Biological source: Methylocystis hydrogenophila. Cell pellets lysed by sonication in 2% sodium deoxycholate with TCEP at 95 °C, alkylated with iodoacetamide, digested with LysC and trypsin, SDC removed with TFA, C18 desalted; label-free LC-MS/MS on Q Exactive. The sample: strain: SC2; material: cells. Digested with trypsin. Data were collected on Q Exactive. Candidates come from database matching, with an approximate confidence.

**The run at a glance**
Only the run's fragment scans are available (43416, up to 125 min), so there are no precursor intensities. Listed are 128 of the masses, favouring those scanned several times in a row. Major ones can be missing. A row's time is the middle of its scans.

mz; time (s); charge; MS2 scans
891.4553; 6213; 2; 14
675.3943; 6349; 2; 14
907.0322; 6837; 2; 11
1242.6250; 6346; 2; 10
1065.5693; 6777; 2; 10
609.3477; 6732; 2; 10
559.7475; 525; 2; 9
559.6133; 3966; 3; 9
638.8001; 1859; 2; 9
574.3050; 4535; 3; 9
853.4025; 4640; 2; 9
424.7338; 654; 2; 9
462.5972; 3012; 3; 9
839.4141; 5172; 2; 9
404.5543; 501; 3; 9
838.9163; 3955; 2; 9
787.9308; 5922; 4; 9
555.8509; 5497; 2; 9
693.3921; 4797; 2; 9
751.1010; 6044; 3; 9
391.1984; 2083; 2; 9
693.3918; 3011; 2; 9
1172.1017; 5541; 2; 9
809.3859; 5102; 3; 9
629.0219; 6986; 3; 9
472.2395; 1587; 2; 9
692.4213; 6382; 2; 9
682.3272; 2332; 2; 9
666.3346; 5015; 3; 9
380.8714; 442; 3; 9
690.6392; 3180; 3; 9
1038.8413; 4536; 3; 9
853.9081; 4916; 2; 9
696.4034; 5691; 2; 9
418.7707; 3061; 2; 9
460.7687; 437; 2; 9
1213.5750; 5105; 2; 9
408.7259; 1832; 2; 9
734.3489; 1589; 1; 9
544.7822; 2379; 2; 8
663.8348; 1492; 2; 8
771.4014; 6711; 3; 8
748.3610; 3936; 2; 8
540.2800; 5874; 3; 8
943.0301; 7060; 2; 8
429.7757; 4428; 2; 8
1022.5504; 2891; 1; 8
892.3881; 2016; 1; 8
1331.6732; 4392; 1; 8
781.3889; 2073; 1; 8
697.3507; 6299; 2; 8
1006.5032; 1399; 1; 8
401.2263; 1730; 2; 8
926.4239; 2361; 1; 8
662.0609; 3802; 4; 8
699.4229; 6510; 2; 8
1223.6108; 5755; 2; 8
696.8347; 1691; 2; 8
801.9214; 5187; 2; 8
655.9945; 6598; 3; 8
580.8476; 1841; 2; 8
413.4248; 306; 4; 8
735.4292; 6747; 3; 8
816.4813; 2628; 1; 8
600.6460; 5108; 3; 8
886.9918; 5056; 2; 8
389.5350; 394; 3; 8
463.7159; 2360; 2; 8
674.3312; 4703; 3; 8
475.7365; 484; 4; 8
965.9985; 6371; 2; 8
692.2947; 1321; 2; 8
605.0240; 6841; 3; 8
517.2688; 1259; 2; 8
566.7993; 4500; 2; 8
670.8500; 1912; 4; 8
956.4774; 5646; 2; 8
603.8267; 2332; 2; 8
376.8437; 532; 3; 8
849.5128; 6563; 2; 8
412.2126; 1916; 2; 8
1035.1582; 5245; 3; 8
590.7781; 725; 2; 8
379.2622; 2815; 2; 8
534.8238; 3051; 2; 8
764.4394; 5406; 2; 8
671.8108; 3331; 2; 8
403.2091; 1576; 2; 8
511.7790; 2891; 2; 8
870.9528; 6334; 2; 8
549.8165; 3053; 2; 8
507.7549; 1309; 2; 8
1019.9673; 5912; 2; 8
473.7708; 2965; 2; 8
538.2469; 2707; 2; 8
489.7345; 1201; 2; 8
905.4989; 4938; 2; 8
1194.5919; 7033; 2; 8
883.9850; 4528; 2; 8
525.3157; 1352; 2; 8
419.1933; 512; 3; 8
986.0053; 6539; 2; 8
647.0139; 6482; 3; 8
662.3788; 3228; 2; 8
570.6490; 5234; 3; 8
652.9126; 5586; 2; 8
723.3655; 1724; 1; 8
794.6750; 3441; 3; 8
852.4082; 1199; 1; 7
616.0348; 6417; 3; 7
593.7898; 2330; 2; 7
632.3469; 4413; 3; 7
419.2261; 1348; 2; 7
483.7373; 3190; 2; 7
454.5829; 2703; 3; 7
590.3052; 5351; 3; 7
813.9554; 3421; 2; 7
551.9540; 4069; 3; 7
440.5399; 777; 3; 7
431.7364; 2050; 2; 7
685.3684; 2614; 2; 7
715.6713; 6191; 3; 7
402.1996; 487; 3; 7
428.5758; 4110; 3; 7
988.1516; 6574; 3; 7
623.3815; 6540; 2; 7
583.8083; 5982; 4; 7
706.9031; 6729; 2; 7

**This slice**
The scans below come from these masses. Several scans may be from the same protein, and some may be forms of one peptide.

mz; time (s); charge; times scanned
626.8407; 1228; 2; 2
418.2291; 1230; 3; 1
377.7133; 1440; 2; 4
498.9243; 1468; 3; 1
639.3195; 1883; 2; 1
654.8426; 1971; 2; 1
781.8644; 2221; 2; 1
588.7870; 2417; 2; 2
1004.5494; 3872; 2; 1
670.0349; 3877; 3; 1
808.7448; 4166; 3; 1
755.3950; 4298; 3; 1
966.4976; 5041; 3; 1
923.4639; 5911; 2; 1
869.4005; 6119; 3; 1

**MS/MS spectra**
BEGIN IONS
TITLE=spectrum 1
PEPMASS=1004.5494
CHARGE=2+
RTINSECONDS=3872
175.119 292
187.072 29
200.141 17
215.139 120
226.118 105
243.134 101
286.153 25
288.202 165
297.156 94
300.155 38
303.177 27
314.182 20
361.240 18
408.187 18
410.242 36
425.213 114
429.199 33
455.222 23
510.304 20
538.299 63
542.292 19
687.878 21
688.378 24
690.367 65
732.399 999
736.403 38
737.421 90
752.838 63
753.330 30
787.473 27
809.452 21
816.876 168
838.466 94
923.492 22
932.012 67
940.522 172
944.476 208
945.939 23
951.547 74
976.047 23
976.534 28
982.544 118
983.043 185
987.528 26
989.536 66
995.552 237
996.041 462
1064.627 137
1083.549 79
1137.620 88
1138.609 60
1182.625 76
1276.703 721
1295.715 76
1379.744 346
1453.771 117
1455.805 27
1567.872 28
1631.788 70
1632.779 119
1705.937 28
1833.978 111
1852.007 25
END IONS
Fragment matches:
y1 +R	175.119
y2 +Q	303.177
y6	732.399
y8 +PD	944.476
y17++	940.522
y18++ +A	976.047
b3 +GAP	226.118
b5 +QA	425.213
b6 +I	538.299
b9 +SAL	809.452
b11 +VR	1064.627
b13 +PD	1276.703
b17	1705.937
b18 +Q	1833.978
y2-NH3	286.153
y9-NH3	1083.549
y10-NH3	1182.625
y11-NH3	1295.715
y13-NH3	1453.771
y17-NH3++	932.012
b5-NH3	408.187
a6	510.304
precursor-H2O++	995.552
precursor-NH3++	996.041
int(TL)	215.139
int(APQ)	297.156
int(PQAI)	410.242
Peptide call: GAPQAISALVRPDSQTLQR - almost certain
Protein: Plasma-membrane proton-efflux P-type ATPase (EHO51_13630, A0A3G8M7V1, Methylocystis rosea)

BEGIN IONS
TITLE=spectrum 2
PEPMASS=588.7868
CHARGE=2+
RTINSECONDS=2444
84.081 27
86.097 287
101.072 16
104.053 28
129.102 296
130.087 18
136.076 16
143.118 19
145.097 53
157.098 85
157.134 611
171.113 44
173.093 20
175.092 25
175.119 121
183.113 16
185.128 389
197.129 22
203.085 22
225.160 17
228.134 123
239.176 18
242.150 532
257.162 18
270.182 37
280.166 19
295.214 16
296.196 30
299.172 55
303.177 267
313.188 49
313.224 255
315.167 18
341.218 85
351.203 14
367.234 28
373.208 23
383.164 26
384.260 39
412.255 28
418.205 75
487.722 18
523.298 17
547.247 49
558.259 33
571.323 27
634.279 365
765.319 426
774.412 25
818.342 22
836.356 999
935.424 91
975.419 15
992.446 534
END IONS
Fragment matches:
y1 +R	175.119
y3 +GA	303.177
y4 +D	418.205
y5 +E	547.247
y6 +S	634.279
y7 +M	765.319
y7++	383.164
y8 +A	836.356
y9 +V	935.424
y10 +G	992.446
b2 +AL	185.128
b3 +G	242.150
b4 +V	341.218
b5 +A	412.255
y8-H2O	818.342
y10-NH3	975.419
y10-H2O++	487.722
a2	157.134
a4	313.224
a5	384.260
int(GV-CO)	129.102
int(LG-CO)	143.118
int(GV)	157.098
int(LG)	171.113
int(AM-CO)	175.092
int(AM)	203.085
int(GVA)	228.134
int(LGV)	270.182
imm(L/I)	86.097
imm(M)	104.053
Peptide call: ALGVAMSEDGAR - almost certain
Protein: Plasma-membrane proton-efflux P-type ATPase (EHO51_13630, A0A3G8M7V1, Methylocystis rosea)

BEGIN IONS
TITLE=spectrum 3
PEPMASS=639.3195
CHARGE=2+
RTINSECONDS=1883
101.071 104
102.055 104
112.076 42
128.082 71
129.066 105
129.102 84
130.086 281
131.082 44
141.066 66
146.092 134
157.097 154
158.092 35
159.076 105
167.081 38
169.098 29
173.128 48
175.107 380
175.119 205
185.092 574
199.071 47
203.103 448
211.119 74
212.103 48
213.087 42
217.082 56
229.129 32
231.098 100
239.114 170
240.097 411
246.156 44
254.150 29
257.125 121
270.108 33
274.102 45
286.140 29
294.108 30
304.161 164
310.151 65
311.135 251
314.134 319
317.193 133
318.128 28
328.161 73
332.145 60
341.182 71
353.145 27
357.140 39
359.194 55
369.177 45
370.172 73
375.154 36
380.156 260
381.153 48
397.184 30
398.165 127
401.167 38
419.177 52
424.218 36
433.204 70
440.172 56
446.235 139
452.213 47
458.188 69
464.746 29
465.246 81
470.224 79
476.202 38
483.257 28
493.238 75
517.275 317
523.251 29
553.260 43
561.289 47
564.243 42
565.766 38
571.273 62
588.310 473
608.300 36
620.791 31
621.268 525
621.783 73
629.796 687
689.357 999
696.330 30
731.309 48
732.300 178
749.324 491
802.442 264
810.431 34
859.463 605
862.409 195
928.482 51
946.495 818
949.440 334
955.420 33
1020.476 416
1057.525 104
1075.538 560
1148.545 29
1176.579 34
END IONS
Fragment matches:
y1 +R	175.119
y2 +A	246.156
y3 +A	317.193
y4 +E	446.235
y5 +A	517.275
y6 +A	588.310
y7 +T	689.357
y8 +L	802.442
y9 +G	859.463
y10 +S	946.495
y11 +E	1075.538
y12 +T	1176.579
b2 +TT	203.103
b3 +E	332.145
b4 +S	419.177
b5 +G	476.202
y1-NH3	158.092
y2-NH3	229.129
y10-H2O	928.482
y10-H2O++	464.746
y11-H2O	1057.525
b2-H2O	185.092
b3-H2O	314.134
b4-H2O	401.167
b5-H2O	458.188
b6-H2O	571.273
a2	175.107
int(ES-H2O)	199.071
int(TE-H2O)	213.087
int(ES)	217.082
int(TE)	231.098
int(ESG)	274.102
int(TES)	318.128
int(SGLT)	359.194
int(TESG)	375.154
imm(E)	102.055
Peptide call: TTESGLTAAEAAR - almost certain
Protein: Plasma-membrane proton-efflux P-type ATPase (EHO51_13630, A0A3G8M7V1, Methylocystis rosea)
Likely co-fragmented peptide: QQASIQGMEER [z=2] - b2 257.125, y2 304.161, b3 328.161, y3 433.204, y4 564.243, y5 621.268, y6 749.324, y7 862.409, y8 949.440, y9 1020.476

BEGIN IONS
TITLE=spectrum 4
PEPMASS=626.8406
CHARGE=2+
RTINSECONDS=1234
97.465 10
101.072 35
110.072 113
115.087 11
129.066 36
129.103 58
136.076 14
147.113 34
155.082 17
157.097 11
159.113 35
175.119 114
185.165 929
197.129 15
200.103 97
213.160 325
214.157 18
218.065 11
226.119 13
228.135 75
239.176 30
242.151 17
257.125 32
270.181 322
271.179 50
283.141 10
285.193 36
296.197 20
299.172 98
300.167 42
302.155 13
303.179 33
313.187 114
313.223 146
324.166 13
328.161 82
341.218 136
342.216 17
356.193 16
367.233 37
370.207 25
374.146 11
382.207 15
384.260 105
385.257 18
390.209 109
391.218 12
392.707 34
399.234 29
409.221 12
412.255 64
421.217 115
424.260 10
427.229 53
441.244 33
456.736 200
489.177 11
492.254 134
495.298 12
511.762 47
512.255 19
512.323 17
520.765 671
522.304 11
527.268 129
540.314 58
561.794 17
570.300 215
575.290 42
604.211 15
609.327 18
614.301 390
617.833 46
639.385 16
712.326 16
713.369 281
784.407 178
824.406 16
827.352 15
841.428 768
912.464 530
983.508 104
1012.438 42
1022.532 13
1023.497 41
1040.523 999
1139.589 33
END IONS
Fragment matches:
y1 +R	175.119
y2 +Q	303.179
y3 +S	390.209
y4 +H	527.268
y5 +S	614.301
y6 +V	713.369
y7 +A	784.407
y7++	392.707
y8 +G	841.428
y8++	421.217
y9 +A	912.464
y9++	456.736
y10 +A	983.508
y10++	492.254
y11 +G	1040.523
y11++	520.765
y12 +V	1139.589
y12++	570.300
b2 +LV	213.160
b3 +G	270.181
b4 +A	341.218
b5 +A	412.255
b7 +GA	540.314
b8 +V	639.385
y8-NH3	824.406
y11-NH3	1023.497
y11-H2O++	511.762
y11-NH3++	512.255
b7-H2O	522.304
a2	185.165
a4	313.223
a5	384.260
precursor-H2O++	617.833
int(GA)	129.066
int(VG-CO)	129.103
int(VG)	157.097
int(GAA)	200.103
int(VGA)	228.135
int(GAAG)	257.125
int(VGAA)	299.172
int(VSH)	324.166
imm(Q)	101.072
imm(H)	110.072
Peptide call: LVGAAGAVSHSQR - almost certain
Protein: Plasma-membrane proton-efflux P-type ATPase (EHO51_13630, A0A3G8M7V1, Methylocystis rosea)

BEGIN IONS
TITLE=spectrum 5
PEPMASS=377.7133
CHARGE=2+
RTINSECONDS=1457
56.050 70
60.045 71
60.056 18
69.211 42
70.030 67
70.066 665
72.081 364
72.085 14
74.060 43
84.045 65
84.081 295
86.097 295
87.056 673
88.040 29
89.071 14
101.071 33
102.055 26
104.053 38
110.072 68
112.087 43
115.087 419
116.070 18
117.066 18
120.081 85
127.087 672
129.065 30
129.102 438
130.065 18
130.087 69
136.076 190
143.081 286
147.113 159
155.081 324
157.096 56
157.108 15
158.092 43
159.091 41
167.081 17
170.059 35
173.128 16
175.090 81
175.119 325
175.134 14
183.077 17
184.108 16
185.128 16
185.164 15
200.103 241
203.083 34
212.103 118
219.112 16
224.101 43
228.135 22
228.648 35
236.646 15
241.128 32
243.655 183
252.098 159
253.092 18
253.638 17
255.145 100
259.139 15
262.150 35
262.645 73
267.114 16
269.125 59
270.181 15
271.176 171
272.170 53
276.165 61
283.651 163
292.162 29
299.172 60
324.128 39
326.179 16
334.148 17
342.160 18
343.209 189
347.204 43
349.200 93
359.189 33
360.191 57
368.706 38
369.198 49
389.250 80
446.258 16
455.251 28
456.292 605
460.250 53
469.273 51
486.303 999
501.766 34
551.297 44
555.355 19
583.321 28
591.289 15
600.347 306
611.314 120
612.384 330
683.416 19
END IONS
Fragment matches:
y1 +R	175.119
y2 +T	276.165
y3 +L	389.250
y4 +P	486.303
y4++	243.655
y5 +N	600.347
y6++ +P	349.200
b2 +GP	155.081
b3 +N	269.125
y1-H2O	157.108
y1-NH3	158.092
y2-NH3	259.139
y4-NH3	469.273
y5-NH3	583.321
y5-NH3++	292.162
b3-NH3	252.098
a2	127.087
a3	241.128
precursor-H2O++	368.706
precursor-NH3++	369.198
imm(P)	70.066
imm(T)	74.060
imm(L/I)	86.097
imm(N)	87.056
imm(R-NH3)	112.087
Peptide call: GPNPLTR - almost certain
Protein: DUF4167 domain-containing protein (F7D13_13805, A0ABX6ELI3, Methylocystis rosea)
Likely co-fragmented peptide: AAGVIAPR [z=2] - b2 143.081, b3 200.103, y2 272.170, b4 299.172, y3 343.209, y4 456.292, y6 612.384, y7 683.416

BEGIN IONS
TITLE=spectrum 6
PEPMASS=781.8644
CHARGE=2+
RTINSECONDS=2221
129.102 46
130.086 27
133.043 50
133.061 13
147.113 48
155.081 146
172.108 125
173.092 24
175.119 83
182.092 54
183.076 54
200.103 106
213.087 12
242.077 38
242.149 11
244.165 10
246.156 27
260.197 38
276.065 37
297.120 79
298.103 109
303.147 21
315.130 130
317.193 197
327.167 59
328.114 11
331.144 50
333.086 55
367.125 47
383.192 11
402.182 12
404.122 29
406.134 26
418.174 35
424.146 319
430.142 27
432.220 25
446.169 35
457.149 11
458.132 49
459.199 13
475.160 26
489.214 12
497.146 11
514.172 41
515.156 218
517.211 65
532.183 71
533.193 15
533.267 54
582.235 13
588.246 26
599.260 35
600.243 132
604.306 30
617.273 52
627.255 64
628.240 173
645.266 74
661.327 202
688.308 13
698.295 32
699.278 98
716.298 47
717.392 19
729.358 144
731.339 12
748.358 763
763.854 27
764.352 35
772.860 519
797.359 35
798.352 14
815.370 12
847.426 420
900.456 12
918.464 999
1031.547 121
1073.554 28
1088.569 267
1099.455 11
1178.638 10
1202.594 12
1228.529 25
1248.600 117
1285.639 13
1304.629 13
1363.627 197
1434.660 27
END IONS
Fragment matches:
y1 +R	175.119
y2 +A	246.156
y3 +A	317.193
y4 +D	432.220
y5 +T	533.267
y6 +A	604.306
y7 +G	661.327
y8 +S	748.358
y9 +V	847.426
y10 +A	918.464
y11 +I	1031.547
y12 +G	1088.569
y13 +C[Carbamidomethyl]	1248.600
y14 +D	1363.627
y15 +A	1434.660
b2 +QA	200.103
b3 +D	315.130
b4 +C[Carbamidomethyl]	475.160
b5 +G	532.183
b6 +I	645.266
b7 +A	716.298
b8 +V	815.370
y8-NH3	731.339
y10-H2O	900.456
b2-H2O	182.092
b2-NH3	183.076
b3-H2O	297.120
b3-NH3	298.103
b4-H2O	457.149
b4-NH3	458.132
b5-H2O	514.172
b5-NH3	515.156
b6-H2O	627.255
b6-NH3	628.240
b7-H2O	698.295
b7-NH3	699.278
b8-H2O	797.359
b8-NH3	798.352
b13-H2O	1228.529
a2	172.108
a6	617.273
a7	688.308
precursor-H2O++	772.860
int(AT-H2O)	155.081
int(AT)	173.092
int(GIA)	242.149
int(DC[Carbamidomethyl])	276.065
int(C[Carbamidomethyl]GI)	331.144
int(DC[Carbamidomethyl]G)	333.086
int(C[Carbamidomethyl]GIA)	402.182
int(ADC[Carbamidomethyl]G)	404.122
int(DC[Carbamidomethyl]GI)	446.169
imm(C(cam))	133.043
Peptide call: QADC[Carbamidomethyl]GIAVSGATDAAR - almost certain
Protein: Plasma-membrane proton-efflux P-type ATPase (EHO51_13630, A0A3G8M7V1, Methylocystis rosea)

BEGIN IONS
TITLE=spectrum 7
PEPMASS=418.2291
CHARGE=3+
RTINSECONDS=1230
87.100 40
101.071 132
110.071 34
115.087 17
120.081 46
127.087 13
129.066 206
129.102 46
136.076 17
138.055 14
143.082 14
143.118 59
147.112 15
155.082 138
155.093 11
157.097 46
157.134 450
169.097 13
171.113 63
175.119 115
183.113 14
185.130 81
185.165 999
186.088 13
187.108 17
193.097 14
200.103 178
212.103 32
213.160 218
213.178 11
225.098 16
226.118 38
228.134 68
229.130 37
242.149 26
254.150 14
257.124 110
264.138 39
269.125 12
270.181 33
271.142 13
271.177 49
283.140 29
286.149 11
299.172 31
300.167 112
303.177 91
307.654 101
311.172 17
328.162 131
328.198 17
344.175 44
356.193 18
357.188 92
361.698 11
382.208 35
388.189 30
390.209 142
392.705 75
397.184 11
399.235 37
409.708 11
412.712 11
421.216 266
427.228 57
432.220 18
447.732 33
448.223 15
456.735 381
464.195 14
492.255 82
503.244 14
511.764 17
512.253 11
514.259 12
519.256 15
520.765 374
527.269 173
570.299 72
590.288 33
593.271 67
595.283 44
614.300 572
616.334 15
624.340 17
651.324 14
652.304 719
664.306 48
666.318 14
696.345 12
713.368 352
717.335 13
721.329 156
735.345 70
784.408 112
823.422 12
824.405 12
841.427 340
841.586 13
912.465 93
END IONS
Same neutral mass as scan 4, in a different charge state and at about the same time. The peaks in common include scan 4's y7++, y8, y8++, y9, y9++, y10++, y11++ and y12++.
Fragment matches:
y1 +R	175.119
y2 +Q	303.177
y3 +S	390.209
y4 +H	527.269
y4++	264.138
y5 +S	614.300
y5++	307.654
y6 +V	713.368
y6++	357.188
y7 +A	784.408
y7++	392.705
y8 +G	841.427
y8++	421.216
y9 +A	912.465
y9++	456.735
y10++ +A	492.255
y11++ +G	520.765
y12++ +V	570.299
b2 +LV	213.160
b3 +G	270.181
y2-NH3	286.149
y6-NH3	696.345
y8-H2O	823.422
y8-NH3	824.405
y9-H2O++	447.732
y9-NH3++	448.223
y11-H2O++	511.764
y11-NH3++	512.253
a2	185.165
int(AA-CO)	115.087
int(GA)	129.066
int(VG-CO)	129.102
int(AA)	143.082
int(AV-CO)	143.118
int(VG)	157.097
int(VS-H2O)	169.097
int(AV)	171.113
int(VS)	187.108
int(GAA)	200.103
int(SH)	225.098
int(VGA)	228.134
int(GAAG)	257.124
int(AAGA)	271.142
int(VGAA)	299.172
imm(Q)	101.071
imm(H)	110.071
Peptide call: LVGAAGAVSHSQR - almost certain
Protein: Plasma-membrane proton-efflux P-type ATPase (EHO51_13630, A0A3G8M7V1, Methylocystis rosea)
Likely co-fragmented peptide: AIGYEQR [z=2] - b2 185.130, b3 242.149, y3 432.220, y4 595.283, y5 652.304

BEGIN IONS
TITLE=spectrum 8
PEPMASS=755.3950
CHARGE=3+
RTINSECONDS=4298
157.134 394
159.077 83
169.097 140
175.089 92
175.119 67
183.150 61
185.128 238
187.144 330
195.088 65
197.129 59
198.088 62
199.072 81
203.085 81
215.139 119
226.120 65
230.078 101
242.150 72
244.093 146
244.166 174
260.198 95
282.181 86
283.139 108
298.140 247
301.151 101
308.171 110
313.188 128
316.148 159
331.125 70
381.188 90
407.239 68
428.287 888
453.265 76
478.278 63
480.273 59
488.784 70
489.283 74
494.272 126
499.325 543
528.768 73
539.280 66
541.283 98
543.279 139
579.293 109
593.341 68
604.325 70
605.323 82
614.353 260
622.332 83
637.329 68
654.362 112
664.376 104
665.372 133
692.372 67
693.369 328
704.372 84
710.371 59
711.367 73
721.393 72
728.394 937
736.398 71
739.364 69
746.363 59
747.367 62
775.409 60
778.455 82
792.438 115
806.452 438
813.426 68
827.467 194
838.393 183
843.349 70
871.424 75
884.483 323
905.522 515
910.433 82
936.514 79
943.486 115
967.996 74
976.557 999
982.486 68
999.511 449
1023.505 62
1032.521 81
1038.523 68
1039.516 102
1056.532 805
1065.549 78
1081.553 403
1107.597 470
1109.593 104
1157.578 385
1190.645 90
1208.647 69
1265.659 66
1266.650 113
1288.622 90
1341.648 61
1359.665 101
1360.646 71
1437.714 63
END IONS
Fragment matches:
y2 +LK	260.198
y4 +PA	428.287
y5 +A	499.325
y6 +D	614.353
y7 +N	728.394
y8 +V	827.467
y9 +G	884.483
y10 +D	999.511
y11 +G	1056.532
y11++	528.768
y12 +T	1157.578
y12++	579.293
y13 +M	1288.622
y14 +A	1359.665
b2 +AL	185.128
b3 +Q	313.188
b7	693.369
b8 +I	806.452
b9 +V	905.522
b9++	453.265
b10 +A	976.557
b10++	488.784
b11 +M	1107.597
b12 +T	1208.647
b13 +G	1265.659
b15 +DG	1437.714
y7-NH3	711.367
y10-NH3	982.486
y11-H2O	1038.523
y11-NH3	1039.516
y14-H2O	1341.648
b6-NH3	539.280
b10-NH3++	480.273
b12-H2O	1190.645
b19-NH3++	910.433
a2	157.134
a7	665.372
a8	778.455
int(TG)	159.077
int(AP)	169.097
int(AM-CO)	175.089
int(GH)	195.088
int(AM)	203.085
int(ND)	230.078
int(LQ)	242.150
int(PAL)	282.181
int(GHI)	308.171
int(TGDG)	331.125
int(SVGH)	381.188
int(VGHI)	407.239
b10++ M+1	489.283
Peptide call: ALQSVGHIVAMTGDGVNDAPALK - almost certain
Protein: Plasma-membrane proton-efflux P-type ATPase (EHO51_13630, A0A3G8M7V1, Methylocystis rosea)

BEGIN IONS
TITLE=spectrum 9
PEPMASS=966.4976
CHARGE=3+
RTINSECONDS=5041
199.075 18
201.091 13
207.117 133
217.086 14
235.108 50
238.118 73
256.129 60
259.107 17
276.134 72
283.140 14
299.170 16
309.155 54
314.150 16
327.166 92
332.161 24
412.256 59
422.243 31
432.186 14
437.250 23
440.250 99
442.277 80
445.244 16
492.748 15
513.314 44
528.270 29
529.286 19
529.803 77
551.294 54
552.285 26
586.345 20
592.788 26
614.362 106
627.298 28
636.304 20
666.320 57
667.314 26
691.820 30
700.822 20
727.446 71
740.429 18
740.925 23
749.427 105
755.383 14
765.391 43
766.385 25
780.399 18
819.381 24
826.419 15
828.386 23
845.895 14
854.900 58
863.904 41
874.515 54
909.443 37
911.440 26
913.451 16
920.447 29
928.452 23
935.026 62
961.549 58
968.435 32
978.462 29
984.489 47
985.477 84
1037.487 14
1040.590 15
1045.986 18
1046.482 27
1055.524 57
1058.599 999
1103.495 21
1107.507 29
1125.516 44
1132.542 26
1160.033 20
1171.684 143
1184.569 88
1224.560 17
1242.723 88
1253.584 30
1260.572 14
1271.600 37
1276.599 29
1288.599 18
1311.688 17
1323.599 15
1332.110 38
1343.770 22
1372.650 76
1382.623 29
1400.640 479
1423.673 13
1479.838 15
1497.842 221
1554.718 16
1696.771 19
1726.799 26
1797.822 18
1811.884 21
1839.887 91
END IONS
Fragment matches:
y4	442.277
y5 +A	513.314
y6 +T	614.362
y7 +I	727.446
y8 +F	874.515
y9 +S	961.549
y10 +P	1058.599
y10++	529.803
y11 +L	1171.684
y11++	586.345
y12 +A	1242.723
y13 +T	1343.770
y15 +PG	1497.842
y15++	749.427
y26++	1311.688
b2 +FQ	276.134
b4 +PR	529.286
b6 +PE	755.383
b7 +A	826.419
b8 +S	913.451
b9 +A	984.489
b9++	492.748
b10 +A	1055.524
b10++	528.270
b11 +E	1184.569
b11++	592.788
b12 +S	1271.600
b12++	636.304
b13 +E	1400.640
b13++	700.822
b15 +PG	1554.718
b16++ +T	828.386
b17 +A	1726.799
b17++	863.904
b18 +L	1839.887
b18++	920.447
y6-NH3++	299.170
y10-H2O	1040.590
y15-H2O	1479.838
b2-NH3	259.107
b12-H2O	1253.584
b12-H2O++	627.298
b13-H2O	1382.623
b13-H2O++	691.820
b16-H2O++	819.381
b17-H2O++	854.900
b18-H2O++	911.440
a13	1372.650
a18	1811.884
int(SF)	235.108
int(PGT-H2O)	238.118
int(PGT)	256.129
int(PSF-H2O)	314.150
int(PGTA)	327.166
int(PSF)	332.161
int(PGTAL)	440.250
int(LPSF)	445.244
int(PRPEA)	551.294
Peptide call: FQPRPEASAAESEPGTALPSFITAPVAR - almost certain
Protein: DUF4167 domain-containing protein (F7D13_13805, A0ABX6ELI3, Methylocystis rosea)

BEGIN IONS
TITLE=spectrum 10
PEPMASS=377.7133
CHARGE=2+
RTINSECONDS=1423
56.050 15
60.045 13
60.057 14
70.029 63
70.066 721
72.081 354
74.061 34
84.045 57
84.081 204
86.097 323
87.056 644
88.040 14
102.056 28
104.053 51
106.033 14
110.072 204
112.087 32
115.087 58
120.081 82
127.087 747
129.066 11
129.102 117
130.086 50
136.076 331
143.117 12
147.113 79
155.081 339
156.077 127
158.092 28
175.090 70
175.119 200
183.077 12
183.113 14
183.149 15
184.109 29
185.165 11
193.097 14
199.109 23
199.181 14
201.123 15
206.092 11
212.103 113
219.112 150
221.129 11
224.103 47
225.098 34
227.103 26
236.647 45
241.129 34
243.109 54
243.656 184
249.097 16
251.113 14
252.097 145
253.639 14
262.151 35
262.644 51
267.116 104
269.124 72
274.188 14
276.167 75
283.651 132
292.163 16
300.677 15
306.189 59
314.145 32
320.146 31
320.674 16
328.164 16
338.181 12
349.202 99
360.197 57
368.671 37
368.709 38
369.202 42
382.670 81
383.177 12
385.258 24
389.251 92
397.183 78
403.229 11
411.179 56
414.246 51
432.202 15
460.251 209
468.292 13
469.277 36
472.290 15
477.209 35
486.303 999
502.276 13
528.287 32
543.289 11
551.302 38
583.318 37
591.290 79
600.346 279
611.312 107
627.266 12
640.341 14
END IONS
Same precursor as scan 5. Recurring here: that scan's b3, y1, y2, y3, y4, y4++, y5 and y6++.
Fragment matches:
y1 +R	175.119
y2 +T	276.167
y3 +L	389.251
y4 +P	486.303
y4++	243.656
y5 +N	600.346
y5++	300.677
y6++ +P	349.202
b2 +GP	155.081
b3 +N	269.124
y1-NH3	158.092
y4-H2O	468.292
y4-NH3	469.277
y5-NH3	583.318
y5-NH3++	292.163
b3-H2O	251.113
b3-NH3	252.097
a2	127.087
a3	241.129
precursor-H2O++	368.709
precursor-NH3++	369.202
int(PN-CO)	184.109
int(PN)	212.103
imm(P)	70.066
imm(T)	74.061
imm(L/I)	86.097
imm(N)	87.056
imm(R-NH3)	112.087
Peptide call: GPNPLTR - almost certain
Protein: DUF4167 domain-containing protein (F7D13_13805, A0ABX6ELI3, Methylocystis rosea)

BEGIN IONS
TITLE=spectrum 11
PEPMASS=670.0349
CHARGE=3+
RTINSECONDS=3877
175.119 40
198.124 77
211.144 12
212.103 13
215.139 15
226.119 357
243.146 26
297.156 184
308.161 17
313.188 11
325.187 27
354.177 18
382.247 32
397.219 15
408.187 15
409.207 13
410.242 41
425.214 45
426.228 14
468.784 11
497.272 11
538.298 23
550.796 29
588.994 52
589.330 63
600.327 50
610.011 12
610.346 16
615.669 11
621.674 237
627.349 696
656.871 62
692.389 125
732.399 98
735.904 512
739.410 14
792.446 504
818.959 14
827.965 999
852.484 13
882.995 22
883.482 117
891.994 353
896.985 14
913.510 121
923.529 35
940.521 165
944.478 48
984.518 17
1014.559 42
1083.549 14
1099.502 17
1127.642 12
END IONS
The same neutral mass as scan 1, at another charge and at about the same time. The peaks in common include that scan's b3, b5, b6, y1, y6, y8 and y17++.
Fragment matches:
y1 +R	175.119
y6	732.399
y8 +PD	944.478
y9++ +R	550.796
y10++ +V	600.327
y11++ +L	656.871
y12++ +A	692.389
y13++ +S	735.904
y14++ +I	792.446
y15++ +A	827.965
y16++ +Q	891.994
y17++ +P	940.521
y17+++	627.349
b3 +GAP	226.119
b4 +Q	354.177
b5 +A	425.214
b6 +I	538.298
y9-NH3	1083.549
y15-H2O++	818.959
y16-H2O++	882.995
y16-NH3++	883.482
b5-NH3	408.187
a3	198.124
a5	397.219
int(TL)	215.139
int(APQ)	297.156
int(QAI)	313.188
int(PQAI)	410.242
int(PQAIS)	497.272
Peptide call: GAPQAISALVRPDSQTLQR - almost certain
Protein: Plasma-membrane proton-efflux P-type ATPase (EHO51_13630, A0A3G8M7V1, Methylocystis rosea)
Likely co-fragmented peptide: NPLTPIQLSAER [z=2] - b2 212.103, b3 325.187, y8 913.510, y9 1014.559, y10 1127.642

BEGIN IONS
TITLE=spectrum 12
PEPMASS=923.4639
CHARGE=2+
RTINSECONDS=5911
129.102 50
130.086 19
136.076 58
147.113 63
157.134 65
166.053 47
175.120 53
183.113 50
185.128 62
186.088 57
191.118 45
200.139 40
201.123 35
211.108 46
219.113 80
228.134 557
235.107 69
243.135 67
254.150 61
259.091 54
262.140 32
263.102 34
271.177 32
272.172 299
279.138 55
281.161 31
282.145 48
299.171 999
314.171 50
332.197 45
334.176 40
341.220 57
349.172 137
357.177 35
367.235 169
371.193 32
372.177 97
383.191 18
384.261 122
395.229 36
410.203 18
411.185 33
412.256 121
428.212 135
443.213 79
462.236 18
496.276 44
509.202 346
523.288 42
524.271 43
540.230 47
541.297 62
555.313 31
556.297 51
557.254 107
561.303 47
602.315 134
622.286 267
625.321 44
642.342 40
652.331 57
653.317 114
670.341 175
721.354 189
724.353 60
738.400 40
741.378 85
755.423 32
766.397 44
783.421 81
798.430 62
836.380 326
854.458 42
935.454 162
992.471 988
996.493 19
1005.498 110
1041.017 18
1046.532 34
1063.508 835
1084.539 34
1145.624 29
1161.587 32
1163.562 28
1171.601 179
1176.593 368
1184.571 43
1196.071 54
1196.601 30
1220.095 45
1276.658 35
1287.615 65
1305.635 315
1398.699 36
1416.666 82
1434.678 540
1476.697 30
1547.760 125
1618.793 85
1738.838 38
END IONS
Fragment matches:
y1 +K	147.113
y2 +D	262.140
y3 +S	349.172
y4 +C[Carbamidomethyl]	509.202
y5 +L	622.286
y6 +V	721.354
y7 +D	836.380
y8 +V	935.454
y9 +G	992.471
y10 +A	1063.508
y11 +L	1176.593
y12 +E	1305.635
y12++	653.317
y13 +E	1434.678
y14 +I	1547.760
y15 +A	1618.793
b2 +LN	228.134
b3 +A	299.171
b4 +I	412.256
b5 +E	541.297
b6 +E	670.341
b7 +L	783.421
b8 +A	854.458
y1-H2O	129.102
y1-NH3	130.086
y12-H2O	1287.615
y13-H2O	1416.666
b2-NH3	211.108
b3-H2O	281.161
b3-NH3	282.145
b4-NH3	395.229
b5-H2O	523.288
b5-NH3	524.271
b6-H2O	652.331
b7-NH3	766.397
a2	200.139
a3	271.177
a4	384.261
a6	642.342
int(AI-CO)	157.134
int(AI)	185.128
int(NA)	186.088
int(IE)	243.135
int(EE)	259.091
int(AIE)	314.171
int(LAGV)	341.220
int(ELAG)	371.193
int(IEE)	372.177
int(NAIE)	428.212
int(AIEE)	443.213
Peptide call: LNAIEELAGVDVLC[Carbamidomethyl]SDK - almost certain
Protein: Plasma-membrane proton-efflux P-type ATPase (EHO51_13630, A0A3G8M7V1, Methylocystis rosea)

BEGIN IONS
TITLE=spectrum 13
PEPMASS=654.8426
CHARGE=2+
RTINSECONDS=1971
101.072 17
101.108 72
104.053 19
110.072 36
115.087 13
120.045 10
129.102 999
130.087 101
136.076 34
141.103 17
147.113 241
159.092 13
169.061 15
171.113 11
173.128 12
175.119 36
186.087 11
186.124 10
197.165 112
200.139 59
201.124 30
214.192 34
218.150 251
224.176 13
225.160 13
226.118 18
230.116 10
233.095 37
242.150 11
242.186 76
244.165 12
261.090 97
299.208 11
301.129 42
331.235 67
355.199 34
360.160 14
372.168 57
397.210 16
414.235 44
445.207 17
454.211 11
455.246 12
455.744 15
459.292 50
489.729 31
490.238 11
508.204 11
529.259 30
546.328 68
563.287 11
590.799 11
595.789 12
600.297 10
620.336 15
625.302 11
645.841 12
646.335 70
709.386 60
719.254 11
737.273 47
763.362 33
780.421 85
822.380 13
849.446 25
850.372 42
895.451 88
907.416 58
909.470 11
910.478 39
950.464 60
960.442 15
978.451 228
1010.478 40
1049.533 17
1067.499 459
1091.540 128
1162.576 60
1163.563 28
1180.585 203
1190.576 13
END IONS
Fragment matches:
y1 +K	147.113
y2 +A	218.150
y3 +I	331.235
y7	709.386
y7++	355.199
y8 +A	780.421
y9 +S[Formyl]	895.451
y10 +D	1010.478
y11 +G	1067.499
y12 +I	1180.585
y12++	590.799
b2 +KI	242.186
b3 +G	299.208
b4 +D	414.235
b5 +S[Formyl]	529.259
b6 +A	600.297
b10	978.451
b10++	489.729
b11 +I	1091.540
b12 +A	1162.576
y1-H2O	129.102
y1-NH3	130.087
y2-H2O	200.139
y2-NH3	201.124
y12-NH3	1163.563
b2-H2O	224.176
b2-NH3	225.160
b4-NH3	397.210
b10-H2O	960.442
a1	101.108
a2	214.192
a10	950.464
precursor-H2O++	645.841
precursor-NH3++	646.335
int(IG)	171.113
Peptide call: KIGDS[Formyl]AFSGSIAK - highly likely
Protein: a variant or close relative of Plasma-membrane proton-efflux P-type ATPase (EHO51_13630, A0A3G8M7V1, Methylocystis rosea)

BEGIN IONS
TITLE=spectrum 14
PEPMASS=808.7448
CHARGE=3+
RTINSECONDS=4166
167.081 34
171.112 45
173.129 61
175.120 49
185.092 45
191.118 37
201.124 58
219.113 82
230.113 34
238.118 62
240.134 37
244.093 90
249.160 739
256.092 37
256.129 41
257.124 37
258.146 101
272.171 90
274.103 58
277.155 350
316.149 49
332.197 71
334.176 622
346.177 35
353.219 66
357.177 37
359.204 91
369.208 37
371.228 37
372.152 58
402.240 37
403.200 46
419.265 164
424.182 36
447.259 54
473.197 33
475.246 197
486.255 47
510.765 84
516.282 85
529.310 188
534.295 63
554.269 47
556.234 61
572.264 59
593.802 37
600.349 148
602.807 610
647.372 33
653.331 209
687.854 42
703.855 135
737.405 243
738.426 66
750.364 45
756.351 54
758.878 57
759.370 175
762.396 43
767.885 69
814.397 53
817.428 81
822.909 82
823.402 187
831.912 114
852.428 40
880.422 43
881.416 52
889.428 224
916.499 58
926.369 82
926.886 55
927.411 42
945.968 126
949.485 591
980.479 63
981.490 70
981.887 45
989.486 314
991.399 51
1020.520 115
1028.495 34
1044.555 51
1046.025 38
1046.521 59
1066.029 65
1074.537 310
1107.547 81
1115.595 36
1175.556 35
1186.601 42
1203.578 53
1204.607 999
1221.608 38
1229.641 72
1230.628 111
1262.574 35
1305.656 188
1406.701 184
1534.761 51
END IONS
Fragment matches: nothing assigned
Peptide call: unassigned

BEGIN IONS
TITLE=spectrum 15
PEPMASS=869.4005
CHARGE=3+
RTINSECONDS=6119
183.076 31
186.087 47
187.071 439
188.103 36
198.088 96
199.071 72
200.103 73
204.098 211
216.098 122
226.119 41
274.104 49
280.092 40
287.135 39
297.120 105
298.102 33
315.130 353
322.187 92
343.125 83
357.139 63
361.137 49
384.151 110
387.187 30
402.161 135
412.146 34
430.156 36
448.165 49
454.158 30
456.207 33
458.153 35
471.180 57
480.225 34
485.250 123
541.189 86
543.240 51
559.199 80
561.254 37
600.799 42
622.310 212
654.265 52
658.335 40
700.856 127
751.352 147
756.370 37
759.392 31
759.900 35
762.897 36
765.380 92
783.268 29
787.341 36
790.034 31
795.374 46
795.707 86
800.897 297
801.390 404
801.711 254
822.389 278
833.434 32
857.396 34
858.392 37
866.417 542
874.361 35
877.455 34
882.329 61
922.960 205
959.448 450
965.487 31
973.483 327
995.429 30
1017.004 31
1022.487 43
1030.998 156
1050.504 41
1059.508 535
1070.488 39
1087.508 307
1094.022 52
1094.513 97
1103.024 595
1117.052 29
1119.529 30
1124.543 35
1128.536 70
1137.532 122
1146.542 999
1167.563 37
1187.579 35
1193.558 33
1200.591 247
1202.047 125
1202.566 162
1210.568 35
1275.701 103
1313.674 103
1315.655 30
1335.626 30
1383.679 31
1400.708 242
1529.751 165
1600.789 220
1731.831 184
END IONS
Fragment matches:
y2 +FR	322.187
y3 +Y	485.250
y4 +H	622.310
y5 +E	751.352
y6 +A	822.389
y7 +H	959.448
y7++	480.225
y8 +Q	1087.508
y9 +L	1200.591
y9++	600.799
y10 +L	1313.674
y11 +S	1400.708
y11++	700.856
y12 +E	1529.751
y12++	765.380
y13 +A	1600.789
y13++	800.897
y14 +M	1731.831
y14++	866.417
y15++ +I	922.960
y16++ +T	973.483
y17++ +D	1030.998
y18++ +G	1059.508
y19++ +S	1103.024
y20++ +S	1146.542
y21++ +Q	1210.568
b2 +DA	187.071
b3 +Q	315.130
b4 +S	402.161
y8-NH3	1070.488
y11-NH3	1383.679
y12-H2O++	756.370
y17-NH3++	1022.487
y18-H2O++	1050.504
y19-H2O++	1094.022
y19-NH3++	1094.513
y20-H2O++	1137.532
y21-NH3++	1202.047
b3-H2O	297.120
b3-NH3	298.102
b4-H2O	384.151
b5-H2O	471.180
a3	287.135
int(QS-CO)	188.103
int(QS-H2O)	198.088
int(AQ)	200.103
int(QS)	216.098
int(GDT)	274.104
int(SGDT)	361.137
int(GDTI)	387.187
Peptide call: DAQSSGDTIMAESLLQHAEHYFR - almost certain
Protein: DUF4167 domain-containing protein (F7D13_13805, A0ABX6ELI3, Methylocystis rosea)

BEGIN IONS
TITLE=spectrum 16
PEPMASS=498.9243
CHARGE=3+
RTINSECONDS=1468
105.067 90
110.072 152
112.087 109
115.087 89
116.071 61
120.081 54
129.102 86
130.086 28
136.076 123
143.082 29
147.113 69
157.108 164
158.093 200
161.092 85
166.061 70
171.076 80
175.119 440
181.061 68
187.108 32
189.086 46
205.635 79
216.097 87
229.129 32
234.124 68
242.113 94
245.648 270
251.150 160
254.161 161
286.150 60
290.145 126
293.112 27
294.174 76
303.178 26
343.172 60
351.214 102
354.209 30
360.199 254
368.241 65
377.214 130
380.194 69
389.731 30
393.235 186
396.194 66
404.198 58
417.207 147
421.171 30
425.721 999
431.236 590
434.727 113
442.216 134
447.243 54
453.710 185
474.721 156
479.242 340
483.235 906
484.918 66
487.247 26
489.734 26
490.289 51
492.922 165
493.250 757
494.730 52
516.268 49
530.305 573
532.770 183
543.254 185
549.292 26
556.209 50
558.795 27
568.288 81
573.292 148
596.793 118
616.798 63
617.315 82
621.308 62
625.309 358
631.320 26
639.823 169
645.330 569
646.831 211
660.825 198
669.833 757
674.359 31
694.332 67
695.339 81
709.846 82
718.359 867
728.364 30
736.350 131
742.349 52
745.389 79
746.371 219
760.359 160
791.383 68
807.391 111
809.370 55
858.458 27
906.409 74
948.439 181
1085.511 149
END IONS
Fragment matches:
y1 +R	175.119
y3 +GA	303.178
y4 +G	360.199
y5 +A	431.236
y6 +V	530.305
y7 +D	645.330
y8 +D	760.359
y10++ +PM	494.730
y11 +P	1085.511
y11++	543.254
y12++ +R	621.308
y13++ +P	669.833
b2 +RP	254.161
b3++ +R	205.635
b7++	425.721
b8++ +D	483.235
b9++ +V	532.770
b10++ +A	568.288
b11++ +G	596.793
b12++ +G	625.309
b13++ +A	660.825
y1-H2O	157.108
y1-NH3	158.093
y2-NH3	229.129
y3-NH3	286.150
y4-NH3	343.172
y8-H2O	742.349
b3-NH3	393.235
b4-NH3	490.289
b4-NH3++	245.648
b5-NH3++	294.174
b7-NH3++	417.207
b8-NH3	948.439
b8-NH3++	474.721
b12-NH3++	616.798
precursor-H2O+++	492.922
precursor-NH3+++	493.250
int(PRP)	351.214
int(PPMDD)	556.209
int(PRPPMD)	694.332
imm(R-NH3)	112.087
Peptide call: RPRPPMDDVAGGAR - almost certain
Protein: DUF4167 domain-containing protein (F7D13_13805, A0ABX6ELI3, Methylocystis rosea)

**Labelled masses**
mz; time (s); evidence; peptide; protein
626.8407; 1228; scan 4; LVGAAGAVSHSQR; Plasma-membrane proton-efflux P-type ATPase (A0A3G8M7V1)
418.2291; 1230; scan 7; LVGAAGAVSHSQR; Plasma-membrane proton-efflux P-type ATPase (A0A3G8M7V1)
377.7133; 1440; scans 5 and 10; GPNPLTR; DUF4167 domain-containing protein (A0ABX6ELI3)
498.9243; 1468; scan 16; RPRPPMDDVAGGAR; DUF4167 domain-containing protein (A0ABX6ELI3)
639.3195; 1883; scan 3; TTESGLTAAEAAR; Plasma-membrane proton-efflux P-type ATPase (A0A3G8M7V1)
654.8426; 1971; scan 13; KIGDS[Formyl]AFSGSIAK; a variant or close relative of Plasma-membrane proton-efflux P-type ATPase (A0A3G8M7V1)
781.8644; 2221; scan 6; QADC[Carbamidomethyl]GIAVSGATDAAR; Plasma-membrane proton-efflux P-type ATPase (A0A3G8M7V1)
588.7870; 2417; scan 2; ALGVAMSEDGAR; Plasma-membrane proton-efflux P-type ATPase (A0A3G8M7V1)
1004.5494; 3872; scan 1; GAPQAISALVRPDSQTLQR; Plasma-membrane proton-efflux P-type ATPase (A0A3G8M7V1)
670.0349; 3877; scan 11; GAPQAISALVRPDSQTLQR; Plasma-membrane proton-efflux P-type ATPase (A0A3G8M7V1)
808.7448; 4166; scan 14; unknown; -
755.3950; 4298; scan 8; ALQSVGHIVAMTGDGVNDAPALK; Plasma-membrane proton-efflux P-type ATPase (A0A3G8M7V1)
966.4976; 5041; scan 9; FQPRPEASAAESEPGTALPSFITAPVAR; DUF4167 domain-containing protein (A0ABX6ELI3)
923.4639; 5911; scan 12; LNAIEELAGVDVLC[Carbamidomethyl]SDK; Plasma-membrane proton-efflux P-type ATPase (A0A3G8M7V1)
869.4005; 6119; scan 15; DAQSSGDTIMAESLLQHAEHYFR; DUF4167 domain-containing protein (A0ABX6ELI3)

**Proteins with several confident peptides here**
- Scans 1, 2, 3, 4, 6, 7, 8, 11, 12 and 13: 8 peptides of Plasma-membrane proton-efflux P-type ATPase (EHO51_13630, A0A3G8M7V1, Methylocystis rosea) or of its close relatives.
- Scans 5, 9, 10, 15 and 16: 4 peptides of DUF4167 domain-containing protein (F7D13_13805, A0ABX6ELI3, Methylocystis rosea). These scans cover residues 10-16, 44-66, 198-225 and 263-276 of its 293 residues.